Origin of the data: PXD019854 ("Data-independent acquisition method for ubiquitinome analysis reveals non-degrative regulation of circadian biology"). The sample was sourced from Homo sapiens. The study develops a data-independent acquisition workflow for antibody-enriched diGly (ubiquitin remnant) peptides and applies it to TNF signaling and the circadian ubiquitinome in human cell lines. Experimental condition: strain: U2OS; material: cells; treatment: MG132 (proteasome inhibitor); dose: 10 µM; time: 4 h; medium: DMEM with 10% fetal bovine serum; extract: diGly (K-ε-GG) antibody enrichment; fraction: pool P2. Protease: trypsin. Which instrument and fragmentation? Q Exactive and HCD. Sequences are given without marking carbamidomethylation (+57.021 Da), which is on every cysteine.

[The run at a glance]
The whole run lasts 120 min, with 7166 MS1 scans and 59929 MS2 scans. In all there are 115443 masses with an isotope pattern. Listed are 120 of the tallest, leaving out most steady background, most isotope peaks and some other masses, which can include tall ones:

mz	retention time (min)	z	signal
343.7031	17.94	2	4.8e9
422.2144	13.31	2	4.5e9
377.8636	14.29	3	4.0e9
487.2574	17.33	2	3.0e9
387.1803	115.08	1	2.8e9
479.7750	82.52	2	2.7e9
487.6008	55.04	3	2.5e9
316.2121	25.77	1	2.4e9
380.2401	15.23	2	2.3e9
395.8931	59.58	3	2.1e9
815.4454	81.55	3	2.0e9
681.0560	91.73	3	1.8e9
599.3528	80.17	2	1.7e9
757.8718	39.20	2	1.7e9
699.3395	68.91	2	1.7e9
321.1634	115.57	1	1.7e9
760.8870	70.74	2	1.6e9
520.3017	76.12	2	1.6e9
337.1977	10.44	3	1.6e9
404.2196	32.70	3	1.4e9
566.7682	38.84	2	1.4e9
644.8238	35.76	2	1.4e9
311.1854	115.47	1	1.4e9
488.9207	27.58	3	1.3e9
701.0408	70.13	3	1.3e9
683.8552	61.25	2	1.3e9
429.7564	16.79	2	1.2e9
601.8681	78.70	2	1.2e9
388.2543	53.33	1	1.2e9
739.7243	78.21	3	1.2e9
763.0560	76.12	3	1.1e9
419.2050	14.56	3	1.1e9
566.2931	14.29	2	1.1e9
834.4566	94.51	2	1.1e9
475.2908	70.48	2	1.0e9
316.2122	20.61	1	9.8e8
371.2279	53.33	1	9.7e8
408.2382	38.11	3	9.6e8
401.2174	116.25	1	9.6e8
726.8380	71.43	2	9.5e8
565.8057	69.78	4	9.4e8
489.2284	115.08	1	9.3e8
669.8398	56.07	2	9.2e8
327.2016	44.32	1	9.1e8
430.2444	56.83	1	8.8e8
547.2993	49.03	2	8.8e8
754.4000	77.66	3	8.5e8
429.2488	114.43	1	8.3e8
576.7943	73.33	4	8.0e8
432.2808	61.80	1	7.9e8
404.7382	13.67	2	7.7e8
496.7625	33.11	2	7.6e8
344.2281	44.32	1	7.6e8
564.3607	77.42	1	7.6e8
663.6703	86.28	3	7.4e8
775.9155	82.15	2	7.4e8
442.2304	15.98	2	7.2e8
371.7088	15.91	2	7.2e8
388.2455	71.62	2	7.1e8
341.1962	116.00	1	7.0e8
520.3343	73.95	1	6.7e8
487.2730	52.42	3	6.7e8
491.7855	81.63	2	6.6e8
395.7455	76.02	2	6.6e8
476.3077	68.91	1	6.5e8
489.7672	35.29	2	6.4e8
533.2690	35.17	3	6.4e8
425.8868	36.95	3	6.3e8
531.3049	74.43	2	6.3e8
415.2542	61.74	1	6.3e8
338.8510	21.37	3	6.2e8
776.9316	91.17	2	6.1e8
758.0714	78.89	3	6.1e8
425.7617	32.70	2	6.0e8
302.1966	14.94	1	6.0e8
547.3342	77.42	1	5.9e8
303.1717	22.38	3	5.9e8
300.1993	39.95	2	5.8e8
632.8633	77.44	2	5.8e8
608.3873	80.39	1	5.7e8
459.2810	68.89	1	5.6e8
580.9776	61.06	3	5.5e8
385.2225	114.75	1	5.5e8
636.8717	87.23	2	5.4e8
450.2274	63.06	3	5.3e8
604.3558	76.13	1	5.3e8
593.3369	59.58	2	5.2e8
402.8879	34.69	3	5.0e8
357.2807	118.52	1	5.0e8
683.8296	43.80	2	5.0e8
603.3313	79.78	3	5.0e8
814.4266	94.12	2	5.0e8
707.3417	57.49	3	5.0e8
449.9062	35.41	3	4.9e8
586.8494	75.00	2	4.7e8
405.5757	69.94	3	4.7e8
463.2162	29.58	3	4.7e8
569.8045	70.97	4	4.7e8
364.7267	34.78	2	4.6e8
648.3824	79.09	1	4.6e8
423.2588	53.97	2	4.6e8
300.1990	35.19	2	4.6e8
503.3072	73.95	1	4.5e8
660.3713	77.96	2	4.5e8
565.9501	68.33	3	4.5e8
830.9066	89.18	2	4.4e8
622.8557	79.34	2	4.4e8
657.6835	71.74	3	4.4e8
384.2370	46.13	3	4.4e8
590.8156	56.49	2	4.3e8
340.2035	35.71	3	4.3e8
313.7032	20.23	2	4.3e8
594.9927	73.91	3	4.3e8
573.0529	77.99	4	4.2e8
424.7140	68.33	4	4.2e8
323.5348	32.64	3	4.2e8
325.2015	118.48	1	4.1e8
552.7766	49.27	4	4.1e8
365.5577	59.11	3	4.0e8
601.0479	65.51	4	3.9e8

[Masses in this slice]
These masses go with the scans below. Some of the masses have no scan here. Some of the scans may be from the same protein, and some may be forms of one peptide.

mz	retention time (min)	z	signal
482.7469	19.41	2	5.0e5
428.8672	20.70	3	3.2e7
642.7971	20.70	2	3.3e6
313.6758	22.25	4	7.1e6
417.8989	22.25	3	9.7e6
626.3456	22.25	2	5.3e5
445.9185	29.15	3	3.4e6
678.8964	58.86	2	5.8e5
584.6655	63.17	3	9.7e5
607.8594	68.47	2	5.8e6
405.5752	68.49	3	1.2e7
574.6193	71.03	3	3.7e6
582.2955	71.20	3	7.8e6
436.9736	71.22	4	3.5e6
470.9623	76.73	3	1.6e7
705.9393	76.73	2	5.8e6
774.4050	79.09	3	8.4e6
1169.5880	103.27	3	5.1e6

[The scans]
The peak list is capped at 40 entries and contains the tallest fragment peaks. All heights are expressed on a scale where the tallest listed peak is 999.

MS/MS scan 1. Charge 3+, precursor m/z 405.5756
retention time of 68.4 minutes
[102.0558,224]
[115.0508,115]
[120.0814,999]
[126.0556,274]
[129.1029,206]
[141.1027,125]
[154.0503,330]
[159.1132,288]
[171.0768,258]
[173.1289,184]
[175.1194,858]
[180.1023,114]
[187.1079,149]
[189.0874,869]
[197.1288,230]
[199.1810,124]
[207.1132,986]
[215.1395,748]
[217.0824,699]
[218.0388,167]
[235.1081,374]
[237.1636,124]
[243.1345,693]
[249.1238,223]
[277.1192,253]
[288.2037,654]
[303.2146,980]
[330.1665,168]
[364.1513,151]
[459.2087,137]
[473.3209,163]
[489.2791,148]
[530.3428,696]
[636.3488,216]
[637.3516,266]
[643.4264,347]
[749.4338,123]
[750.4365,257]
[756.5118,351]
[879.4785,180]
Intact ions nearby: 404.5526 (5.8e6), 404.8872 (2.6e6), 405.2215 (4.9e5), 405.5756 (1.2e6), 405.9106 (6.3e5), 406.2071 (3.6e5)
Top candidate: SELELLK(gg)LR (99%)
Protein: Xaa-Arg dipeptidase (PM20D2, Q8IYS1)
Annotated peaks:
189.0874  a2
175.1194  y1
217.0824  b2
530.3428  y3
288.2037  y2
756.5118  y5
643.4264  y4
102.0558  immonium E
330.1665  b3
459.2087  b4

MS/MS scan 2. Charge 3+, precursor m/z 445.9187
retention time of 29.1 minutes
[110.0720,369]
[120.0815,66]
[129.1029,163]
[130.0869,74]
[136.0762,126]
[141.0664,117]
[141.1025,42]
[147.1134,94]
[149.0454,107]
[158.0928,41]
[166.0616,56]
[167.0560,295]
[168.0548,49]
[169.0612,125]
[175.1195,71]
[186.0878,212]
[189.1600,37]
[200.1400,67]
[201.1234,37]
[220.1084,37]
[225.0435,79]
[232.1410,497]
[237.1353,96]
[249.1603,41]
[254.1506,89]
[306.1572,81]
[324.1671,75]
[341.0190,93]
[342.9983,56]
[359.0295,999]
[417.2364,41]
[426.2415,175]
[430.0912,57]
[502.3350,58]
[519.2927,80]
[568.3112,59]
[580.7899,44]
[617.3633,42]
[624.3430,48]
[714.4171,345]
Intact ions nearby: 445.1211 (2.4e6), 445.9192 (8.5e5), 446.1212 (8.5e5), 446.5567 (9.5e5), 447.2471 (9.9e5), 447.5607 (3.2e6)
Top candidate: ANISVHPDK(gg)LK (99%)
Protein: General transcription factor 3C polypeptide 5 (GTF3C5, Q9Y5Q8)
Annotated peaks:
110.0720  immonium H
714.4171  y5
186.0878  b2
426.2415  y6^2
129.1029  y1-H2O
169.0612  b2-NH3
147.1134  y1
306.1572  internal-SVH-H2O
519.2927  y8^2
324.1671  internal-SVH
130.0869  y1-NH3
568.3112  internal-PDK(gg)L
502.3350  y3
624.3430  y10-NH3^2
617.3633  y4
158.0928  a2
417.2364  y6-H2O^2

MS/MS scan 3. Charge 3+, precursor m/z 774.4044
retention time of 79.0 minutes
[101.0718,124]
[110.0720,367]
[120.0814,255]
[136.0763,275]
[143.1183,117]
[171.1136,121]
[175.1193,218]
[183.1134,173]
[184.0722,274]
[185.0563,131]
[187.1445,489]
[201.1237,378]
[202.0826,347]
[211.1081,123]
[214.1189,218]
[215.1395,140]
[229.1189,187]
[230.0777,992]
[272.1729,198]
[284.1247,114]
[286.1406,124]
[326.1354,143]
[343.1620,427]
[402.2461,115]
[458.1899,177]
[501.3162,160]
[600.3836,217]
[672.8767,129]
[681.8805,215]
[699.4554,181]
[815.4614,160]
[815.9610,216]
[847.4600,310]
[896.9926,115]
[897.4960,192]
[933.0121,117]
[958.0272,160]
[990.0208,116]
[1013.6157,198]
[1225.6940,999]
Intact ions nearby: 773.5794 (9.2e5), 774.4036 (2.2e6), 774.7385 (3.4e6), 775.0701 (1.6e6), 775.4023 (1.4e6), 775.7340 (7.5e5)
Top candidate: NDLDAVALM(ox)HPDGSAVVVVLNR (99%)
Protein: Lysosomal acid glucosylceramidase (GBA1, P04062)
Annotated peaks:
1225.6940  y12
230.0777  b2
343.1620  b3
201.1237  internal-DL-CO
110.0720  immonium H
202.0826  a2
847.4600  y16^2
175.1193  y1
600.3836  y5
815.9610  y16-CH4SO^2+i
681.8805  y13^2
1013.6157  y10
897.4960  y17^2+i
229.1189  internal-DL
699.4554  y6
458.1899  b4
501.3162  y4
815.4614  y16-CH4SO^2
958.0272  y19-CH4SO^2
326.1354  b3-NH3
672.8767  y13-H2O^2
286.1406  internal-DAV
171.1136  internal-AV
143.1183  internal-AV-CO
990.0208  y19^2
402.2461  y3
896.9926  y17^2

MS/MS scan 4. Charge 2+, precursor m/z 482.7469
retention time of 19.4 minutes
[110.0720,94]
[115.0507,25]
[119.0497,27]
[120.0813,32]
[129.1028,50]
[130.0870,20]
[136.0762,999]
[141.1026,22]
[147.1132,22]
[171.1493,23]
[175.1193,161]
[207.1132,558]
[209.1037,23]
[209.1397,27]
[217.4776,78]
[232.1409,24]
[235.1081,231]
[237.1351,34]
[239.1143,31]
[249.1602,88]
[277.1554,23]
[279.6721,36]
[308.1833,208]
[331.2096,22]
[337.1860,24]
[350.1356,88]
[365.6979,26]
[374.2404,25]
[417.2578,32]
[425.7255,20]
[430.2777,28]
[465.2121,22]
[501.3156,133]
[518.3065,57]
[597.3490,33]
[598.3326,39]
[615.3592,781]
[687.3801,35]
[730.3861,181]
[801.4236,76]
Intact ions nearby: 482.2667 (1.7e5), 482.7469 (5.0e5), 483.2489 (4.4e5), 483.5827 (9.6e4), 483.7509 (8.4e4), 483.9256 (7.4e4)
Top candidate: YADPTK(gg)R (99%)
Protein: General transcription factor 3C polypeptide 5 (GTF3C5, Q9Y5Q8)
Annotated peaks:
136.0762  immonium Y
615.3592  y4
207.1132  a2
235.1081  b2
308.1833  y4^2
730.3861  y5
175.1193  y1
350.1356  b3
801.4236  y6
518.3065  y3
598.3326  y4-NH3
597.3490  y4-H2O
417.2578  y2
365.6979  y5^2

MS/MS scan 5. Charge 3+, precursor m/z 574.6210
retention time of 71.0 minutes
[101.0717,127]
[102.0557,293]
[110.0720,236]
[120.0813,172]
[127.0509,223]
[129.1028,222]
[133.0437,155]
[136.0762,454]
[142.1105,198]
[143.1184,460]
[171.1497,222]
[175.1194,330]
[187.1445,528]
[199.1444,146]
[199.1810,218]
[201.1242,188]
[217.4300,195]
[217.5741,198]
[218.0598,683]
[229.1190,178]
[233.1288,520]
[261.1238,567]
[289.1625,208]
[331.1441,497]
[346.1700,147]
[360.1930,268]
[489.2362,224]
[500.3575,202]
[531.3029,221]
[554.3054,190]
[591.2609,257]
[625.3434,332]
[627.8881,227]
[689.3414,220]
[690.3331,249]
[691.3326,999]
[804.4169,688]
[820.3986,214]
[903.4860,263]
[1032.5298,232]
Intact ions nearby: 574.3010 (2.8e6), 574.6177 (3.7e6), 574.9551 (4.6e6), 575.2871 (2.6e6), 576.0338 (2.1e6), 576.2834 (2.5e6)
Top candidate: CGLPYVEVLCK(gg)NR (99%)
Protein: Amidophosphoribosyltransferase (PPAT, Q06203)
Annotated peaks:
691.3326  y4
804.4169  y5
218.0598  b2
261.1238  internal-PY
233.1288  internal-PY-CO
331.1441  b3
136.0762  immonium Y
175.1194  y1
102.0557  immonium E
360.1930  internal-PYV
903.4860  y6
591.2609  b5
690.3331  b6
1032.5298  y7
489.2362  internal-PYVE
531.3029  y3
289.1625  y2
201.1242  internal-VE-CO
229.1190  internal-VE
133.0437  a1
346.1700  y4^2

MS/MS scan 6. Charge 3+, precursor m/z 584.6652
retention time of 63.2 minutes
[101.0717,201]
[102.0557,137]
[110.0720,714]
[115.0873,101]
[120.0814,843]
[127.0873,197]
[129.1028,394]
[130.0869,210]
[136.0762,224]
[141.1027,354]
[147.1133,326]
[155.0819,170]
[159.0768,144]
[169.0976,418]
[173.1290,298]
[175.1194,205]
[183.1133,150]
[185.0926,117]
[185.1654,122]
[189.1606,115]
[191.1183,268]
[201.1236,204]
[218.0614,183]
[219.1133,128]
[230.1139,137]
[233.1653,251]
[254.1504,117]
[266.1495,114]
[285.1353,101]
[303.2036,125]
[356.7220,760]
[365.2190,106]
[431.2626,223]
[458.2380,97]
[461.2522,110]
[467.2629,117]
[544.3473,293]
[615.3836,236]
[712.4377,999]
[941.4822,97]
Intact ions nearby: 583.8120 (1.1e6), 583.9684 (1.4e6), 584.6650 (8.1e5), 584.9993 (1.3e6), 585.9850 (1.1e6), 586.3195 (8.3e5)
Top candidate: AFK(gg)QSPPAVPALGAGVK (99%)
Protein: Tumor protein p73 (TP73, O15350)
Annotated peaks:
712.4377  y8
120.0814  immonium F
356.7220  y8^2
169.0976  internal-PA
129.1028  y1-H2O
141.1027  internal-PA-CO
147.1133  y1
544.3473  y6
191.1183  a2
615.3836  y7
431.2626  y5
130.0869  y1-NH3
101.0717  immonium Q
219.1133  b2
303.2036  y3
185.0926  internal-SP
467.2629  internal-PALGAG
266.1495  internal-PPA
461.2522  b3
365.2190  internal-PPAV
458.2380  internal-K(gg)QS
941.4822  b8

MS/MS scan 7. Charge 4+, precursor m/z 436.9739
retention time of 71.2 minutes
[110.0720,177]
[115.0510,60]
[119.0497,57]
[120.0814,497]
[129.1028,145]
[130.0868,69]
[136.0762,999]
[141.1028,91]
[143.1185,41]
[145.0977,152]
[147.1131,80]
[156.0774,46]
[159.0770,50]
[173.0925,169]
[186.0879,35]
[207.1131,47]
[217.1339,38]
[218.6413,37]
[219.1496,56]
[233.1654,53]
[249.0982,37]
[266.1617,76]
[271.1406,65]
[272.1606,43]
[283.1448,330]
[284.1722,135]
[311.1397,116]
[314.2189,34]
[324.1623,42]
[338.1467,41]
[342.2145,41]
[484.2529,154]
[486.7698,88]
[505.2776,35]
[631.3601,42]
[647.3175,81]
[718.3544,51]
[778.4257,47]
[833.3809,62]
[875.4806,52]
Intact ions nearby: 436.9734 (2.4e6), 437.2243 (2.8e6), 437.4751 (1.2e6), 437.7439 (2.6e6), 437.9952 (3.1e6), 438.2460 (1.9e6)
Top candidate: YFVK(gg)FLDAYAEHK (99%)
Protein: Lysosomal acid glucosylceramidase (GBA1, P04062)
Annotated peaks:
136.0762  immonium Y
120.0814  immonium F
283.1448  a2
110.0720  immonium H
484.2529  y4
129.1028  y1-H2O
284.1722  y2
311.1397  b2
647.3175  y5
147.1131  y1
266.1617  y2-H2O
130.0868  y1-NH3
833.3809  y7
718.3544  y6
207.1131  y3^2
324.1623  y5^2
338.1467  internal-AEH
342.2145  internal-VK(gg)
314.2189  internal-VK(gg)-CO

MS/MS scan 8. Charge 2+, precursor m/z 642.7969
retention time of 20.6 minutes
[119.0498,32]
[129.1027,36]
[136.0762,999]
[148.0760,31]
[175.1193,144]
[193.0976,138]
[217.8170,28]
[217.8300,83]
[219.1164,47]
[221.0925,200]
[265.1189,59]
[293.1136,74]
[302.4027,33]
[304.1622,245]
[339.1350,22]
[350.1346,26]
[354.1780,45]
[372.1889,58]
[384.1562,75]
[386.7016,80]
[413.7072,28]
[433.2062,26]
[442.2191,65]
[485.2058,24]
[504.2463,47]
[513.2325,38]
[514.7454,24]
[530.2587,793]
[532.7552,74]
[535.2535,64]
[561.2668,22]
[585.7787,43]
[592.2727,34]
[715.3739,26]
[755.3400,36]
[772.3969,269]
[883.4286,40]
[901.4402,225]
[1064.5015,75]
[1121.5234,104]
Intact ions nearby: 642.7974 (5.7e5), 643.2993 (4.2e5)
Top candidate: YGYEK(gg)PEER (99%)
Protein: Ubiquitin-conjugating enzyme E2 G1 (UBE2G1, P62253)
Annotated peaks:
136.0762  immonium Y
530.2587  y4
772.3969  y5
304.1622  y2
901.4402  y6
221.0925  b2
175.1193  y1
193.0976  a2
1121.5234  y8
386.7016  y5^2
1064.5015  y7
384.1562  b3
293.1136  internal-YE
532.7552  y7^2
442.2191  y6-H2O^2
535.2535  internal-YEK(gg)
265.1189  internal-YE-CO
372.1889  internal-EK(gg)
354.1780  internal-EK(gg)-H2O
883.4286  y6-H2O
513.2325  y4-NH3
755.3400  b5
592.2727  internal-GYEK(gg)
350.1346  internal-GYE
433.2062  y3
561.2668  y8^2

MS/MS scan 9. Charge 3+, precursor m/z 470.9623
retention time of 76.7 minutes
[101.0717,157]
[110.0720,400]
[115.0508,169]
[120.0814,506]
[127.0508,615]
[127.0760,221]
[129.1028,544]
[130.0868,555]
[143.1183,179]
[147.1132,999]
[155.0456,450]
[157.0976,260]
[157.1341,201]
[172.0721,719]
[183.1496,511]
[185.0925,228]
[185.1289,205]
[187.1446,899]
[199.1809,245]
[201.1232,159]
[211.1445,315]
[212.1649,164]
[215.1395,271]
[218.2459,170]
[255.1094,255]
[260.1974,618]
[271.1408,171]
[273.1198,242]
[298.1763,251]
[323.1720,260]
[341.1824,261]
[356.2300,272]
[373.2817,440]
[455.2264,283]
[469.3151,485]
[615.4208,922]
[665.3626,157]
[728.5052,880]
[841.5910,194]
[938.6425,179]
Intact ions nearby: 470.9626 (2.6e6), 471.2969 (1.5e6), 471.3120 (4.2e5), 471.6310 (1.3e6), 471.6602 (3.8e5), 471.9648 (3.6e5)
Top candidate: GNTISPIIK(gg)LLK (99%)
Protein: Amidophosphoribosyltransferase (PPAT, Q06203)
Annotated peaks:
147.1132  y1
615.4208  y4
187.1446  y3^2
728.5052  y5
172.0721  b2
260.1974  y2
130.0868  y1-NH3
129.1028  y1-H2O
183.1496  internal-PI-CO
469.3151  internal-IIK(gg)
155.0456  b2-NH3
373.2817  y3
211.1445  internal-PI
455.2264  b5-H2O
356.2300  internal-IK(gg)
215.1395  internal-TI
157.0976  internal-SP-CO
255.1094  b3-H2O
298.1763  internal-ISP
273.1198  b3
185.0925  internal-SP
841.5910  y6
938.6425  y7
201.1232  internal-IS
665.3626  b7-H2O

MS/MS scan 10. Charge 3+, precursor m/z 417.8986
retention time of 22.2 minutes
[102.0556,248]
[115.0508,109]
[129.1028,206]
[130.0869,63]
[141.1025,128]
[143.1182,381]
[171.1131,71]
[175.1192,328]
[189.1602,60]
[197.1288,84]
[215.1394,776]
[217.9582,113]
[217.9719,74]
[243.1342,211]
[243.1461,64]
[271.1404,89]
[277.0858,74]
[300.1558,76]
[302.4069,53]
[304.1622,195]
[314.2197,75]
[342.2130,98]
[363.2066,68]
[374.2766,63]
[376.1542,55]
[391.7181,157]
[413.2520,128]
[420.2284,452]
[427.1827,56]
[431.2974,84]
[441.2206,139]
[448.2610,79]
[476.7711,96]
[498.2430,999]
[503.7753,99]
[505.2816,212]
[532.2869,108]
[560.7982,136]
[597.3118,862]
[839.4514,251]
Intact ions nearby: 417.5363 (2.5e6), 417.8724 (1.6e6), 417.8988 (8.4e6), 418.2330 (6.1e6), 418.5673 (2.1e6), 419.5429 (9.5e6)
Top candidate: LEGIK(gg)VGHER (99%)
Protein: Transmembrane prolyl 4-hydroxylase (P4HTM, Q9NXG6)
Annotated peaks:
498.2430  y4
597.3118  y5
215.1394  a2
420.2284  y6^2
143.1182  internal-GI-CO
175.1192  y1
839.4514  y6
102.0556  immonium E
505.2816  y8^2
243.1342  b2
304.1622  y2
441.2206  y3
560.7982  y9-H2O^2
413.2520  internal-GIK(gg)
342.2130  internal-K(gg)V
476.7711  y7^2
300.1558  b3
314.2197  internal-K(gg)V-CO
171.1131  internal-GI

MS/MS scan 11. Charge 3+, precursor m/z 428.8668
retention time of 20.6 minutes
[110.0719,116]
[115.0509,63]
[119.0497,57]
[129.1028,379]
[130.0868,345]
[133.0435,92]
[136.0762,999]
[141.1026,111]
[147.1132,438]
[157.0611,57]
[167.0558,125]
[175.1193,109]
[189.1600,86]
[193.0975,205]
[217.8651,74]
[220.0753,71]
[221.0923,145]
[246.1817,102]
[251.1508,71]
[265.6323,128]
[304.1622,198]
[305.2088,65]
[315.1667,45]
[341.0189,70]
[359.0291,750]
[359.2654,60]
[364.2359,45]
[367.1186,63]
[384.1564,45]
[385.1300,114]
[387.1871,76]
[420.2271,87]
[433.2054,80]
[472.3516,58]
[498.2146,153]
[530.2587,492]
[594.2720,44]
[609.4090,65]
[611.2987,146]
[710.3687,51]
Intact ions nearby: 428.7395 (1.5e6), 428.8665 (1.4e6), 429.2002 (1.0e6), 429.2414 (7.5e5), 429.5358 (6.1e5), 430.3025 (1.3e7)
The same neutral mass as scan 8, at another charge and at about the same time. Recurring here: scan 8's b2, b3, y1, y2, y3 and y4.
Top candidate: YGYEK(gg)PEER (99%)
Protein: Ubiquitin-conjugating enzyme E2 G1 (UBE2G1, P62253)
Annotated peaks:
136.0762  immonium Y
530.2587  y4
193.0975  a2
304.1622  y2
221.0923  b2
265.6323  y4^2
175.1193  y1
433.2054  y3
384.1564  b3
Another precursor seems to contribute: CSHLLVK [z=2] - y1 147.1132, y2 246.1817, y3 359.2654, b3 385.1300, y4 472.3516, b4 498.2146, y5 609.4090, b5 611.2987, b6 710.3687

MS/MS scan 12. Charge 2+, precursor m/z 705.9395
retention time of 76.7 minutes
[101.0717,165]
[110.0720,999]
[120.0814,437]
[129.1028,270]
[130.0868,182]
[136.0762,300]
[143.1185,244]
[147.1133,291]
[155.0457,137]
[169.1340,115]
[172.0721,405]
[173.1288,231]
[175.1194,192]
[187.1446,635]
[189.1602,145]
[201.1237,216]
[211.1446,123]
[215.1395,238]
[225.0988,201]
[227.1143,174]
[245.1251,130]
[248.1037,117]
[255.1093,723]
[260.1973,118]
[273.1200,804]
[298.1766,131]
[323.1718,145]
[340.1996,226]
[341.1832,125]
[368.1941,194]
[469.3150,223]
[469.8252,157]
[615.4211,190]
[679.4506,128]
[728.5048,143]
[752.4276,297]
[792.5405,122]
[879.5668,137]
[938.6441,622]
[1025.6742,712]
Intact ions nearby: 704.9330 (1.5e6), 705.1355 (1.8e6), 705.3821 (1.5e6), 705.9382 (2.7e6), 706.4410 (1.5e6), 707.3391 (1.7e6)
Same neutral mass as scan 9, in a different charge state and at about the same time. Recurring here: scan 9's b2, b3, y1, y2, y4, y5 and y7.
Top candidate: GNTISPIIK(gg)LLK (99%)
Protein: Amidophosphoribosyltransferase (PPAT, Q06203)
Annotated peaks:
273.1200  b3
255.1093  b3-H2O
1025.6742  y8
187.1446  internal-TI-CO
938.6441  y7
172.0721  b2
147.1133  y1
129.1028  y1-H2O
215.1395  internal-TI
173.1288  internal-IS-CO
469.3150  internal-IIK(gg)
201.1237  internal-IS
368.1941  b4-H2O
615.4211  y4
130.0868  y1-NH3
469.8252  y7^2
728.5048  y5
155.0457  b2-NH3
298.1766  internal-ISP
245.1251  a3
679.4506  internal-PIIK(gg)L
211.1446  internal-PI
792.5405  internal-PIIK(gg)LL
260.1973  y2

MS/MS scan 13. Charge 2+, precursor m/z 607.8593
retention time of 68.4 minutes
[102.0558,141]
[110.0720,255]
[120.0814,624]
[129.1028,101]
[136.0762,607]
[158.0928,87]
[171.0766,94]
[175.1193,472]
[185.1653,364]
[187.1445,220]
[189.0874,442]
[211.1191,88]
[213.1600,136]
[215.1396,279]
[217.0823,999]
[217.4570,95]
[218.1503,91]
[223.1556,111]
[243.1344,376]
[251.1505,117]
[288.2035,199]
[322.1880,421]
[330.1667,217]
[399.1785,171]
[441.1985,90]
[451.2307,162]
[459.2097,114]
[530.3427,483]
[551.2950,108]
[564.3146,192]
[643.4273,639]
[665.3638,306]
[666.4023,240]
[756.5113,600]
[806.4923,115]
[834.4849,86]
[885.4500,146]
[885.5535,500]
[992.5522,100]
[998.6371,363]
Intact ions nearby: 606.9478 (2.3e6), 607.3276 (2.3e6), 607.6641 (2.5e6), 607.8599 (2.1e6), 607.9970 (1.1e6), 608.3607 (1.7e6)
The same neutral mass as scan 1, in a different charge state and at about the same time. Shared peaks include scan 1's b2, b3, b4, y1, y2, y3, y4 and y5.
Top candidate: SELELLK(gg)LR (99%)
Protein: Xaa-Arg dipeptidase (PM20D2, Q8IYS1)
Annotated peaks:
217.0823  b2
643.4273  y4
756.5113  y5
885.5535  y6
530.3427  y3
175.1193  y1
189.0874  a2
243.1344  internal-EL
998.6371  y7
215.1396  internal-EL-CO
330.1667  b3
288.2035  y2
102.0558  immonium E
459.2097  b4
441.1985  b4-H2O
158.0928  y1-NH3
Another precursor seems to contribute: LVARPEPATGYTLEFR [z=3] - b2 213.1600, y2 322.1880, y3 451.2307, y4 564.3146, y5 665.3638, b8 834.4849, y7 885.4500, b10 992.5522

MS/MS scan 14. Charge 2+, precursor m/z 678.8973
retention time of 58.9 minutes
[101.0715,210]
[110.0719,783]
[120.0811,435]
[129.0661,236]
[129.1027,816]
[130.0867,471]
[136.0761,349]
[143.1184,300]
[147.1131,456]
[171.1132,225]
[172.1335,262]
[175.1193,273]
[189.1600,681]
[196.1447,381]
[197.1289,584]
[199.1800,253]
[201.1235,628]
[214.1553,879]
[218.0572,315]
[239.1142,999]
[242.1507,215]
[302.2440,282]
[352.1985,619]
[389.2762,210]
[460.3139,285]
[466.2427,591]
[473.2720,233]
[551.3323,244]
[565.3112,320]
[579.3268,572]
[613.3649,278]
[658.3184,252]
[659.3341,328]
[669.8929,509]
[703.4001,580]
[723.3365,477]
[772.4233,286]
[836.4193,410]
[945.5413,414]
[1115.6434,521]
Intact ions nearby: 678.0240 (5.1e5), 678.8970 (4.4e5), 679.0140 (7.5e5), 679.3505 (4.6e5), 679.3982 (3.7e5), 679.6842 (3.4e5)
Top candidate: unidentified

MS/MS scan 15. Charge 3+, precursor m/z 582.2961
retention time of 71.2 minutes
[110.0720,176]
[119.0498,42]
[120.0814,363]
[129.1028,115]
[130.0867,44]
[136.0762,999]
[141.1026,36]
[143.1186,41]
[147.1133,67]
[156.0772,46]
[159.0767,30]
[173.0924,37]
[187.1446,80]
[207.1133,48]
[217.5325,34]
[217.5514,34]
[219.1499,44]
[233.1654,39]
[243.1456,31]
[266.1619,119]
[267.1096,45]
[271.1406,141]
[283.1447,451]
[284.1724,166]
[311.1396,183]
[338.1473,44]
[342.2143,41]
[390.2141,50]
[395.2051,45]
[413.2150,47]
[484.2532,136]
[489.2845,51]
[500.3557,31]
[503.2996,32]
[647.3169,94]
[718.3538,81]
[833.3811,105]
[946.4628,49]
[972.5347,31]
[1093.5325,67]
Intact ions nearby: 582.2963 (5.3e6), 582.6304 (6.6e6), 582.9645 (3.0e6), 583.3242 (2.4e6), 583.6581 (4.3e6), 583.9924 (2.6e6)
The same neutral mass as scan 7, at another charge and at about the same time. Recurring here: scan 7's b2, y1, y2, y3^2, y4, y5, y6 and y7.
Top candidate: YFVK(gg)FLDAYAEHK (99%)
Protein: Lysosomal acid glucosylceramidase (GBA1, P04062)
Annotated peaks:
136.0762  immonium Y
283.1447  a2
120.0814  immonium F
311.1396  b2
110.0720  immonium H
284.1724  y2
484.2532  y4
266.1619  y2-H2O
129.1028  y1-H2O
833.3811  y7
647.3169  y5
718.3538  y6
1093.5325  y9
147.1133  y1
489.2845  internal-FVK(gg)
390.2141  internal-K(gg)F
946.4628  y8
207.1133  y3^2
413.2150  y3
395.2051  y3-H2O
267.1096  internal-EH
130.0867  y1-NH3
338.1473  internal-AEH
342.2143  internal-VK(gg)
503.2996  internal-K(gg)FL

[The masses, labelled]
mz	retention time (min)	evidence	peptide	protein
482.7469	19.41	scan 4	YADPTK(gg)R	GTF3C5
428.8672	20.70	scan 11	YGYEK(gg)PEER	UBE2G1
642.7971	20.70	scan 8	YGYEK(gg)PEER	UBE2G1
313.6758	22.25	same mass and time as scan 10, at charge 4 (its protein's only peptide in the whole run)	LEGIK(gg)VGHER	P4HTM (rests on one peptide)
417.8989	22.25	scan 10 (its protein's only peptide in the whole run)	LEGIK(gg)VGHER	P4HTM (rests on one peptide)
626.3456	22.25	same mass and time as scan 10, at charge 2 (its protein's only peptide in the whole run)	LEGIK(gg)VGHER	P4HTM (rests on one peptide)
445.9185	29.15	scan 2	ANISVHPDK(gg)LK	GTF3C5
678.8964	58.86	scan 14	unassigned	-
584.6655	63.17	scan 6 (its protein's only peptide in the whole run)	AFK(gg)QSPPAVPALGAGVK	TP73 (rests on one peptide)
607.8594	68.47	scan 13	SELELLK(gg)LR	PM20D2
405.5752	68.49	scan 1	SELELLK(gg)LR	PM20D2
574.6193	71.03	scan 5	CGLPYVEVLCK(gg)NR	PPAT
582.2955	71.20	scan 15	YFVK(gg)FLDAYAEHK	GBA1
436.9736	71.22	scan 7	YFVK(gg)FLDAYAEHK	GBA1
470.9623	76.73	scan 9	GNTISPIIK(gg)LLK	PPAT
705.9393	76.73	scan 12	GNTISPIIK(gg)LLK	PPAT
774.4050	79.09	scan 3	NDLDAVALM(ox)HPDGSAVVVVLNR	GBA1
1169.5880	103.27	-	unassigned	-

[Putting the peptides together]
- Scans 2 and 4: 2 peptides of General transcription factor 3C polypeptide 5 (GTF3C5, Q9Y5Q8). These scans cover residues 53-59 and 271-281 of its 519 residues.
- Scans 3, 7 and 15: 2 peptides of Lysosomal acid glucosylceramidase (GBA1, P04062). These scans cover residues 251-263 and 481-502 of its 536 residues.
- Scans 5, 9 and 12: 2 peptides of Amidophosphoribosyltransferase (PPAT, Q06203). These scans cover residues 339-351 and 395-406 of its 517 residues.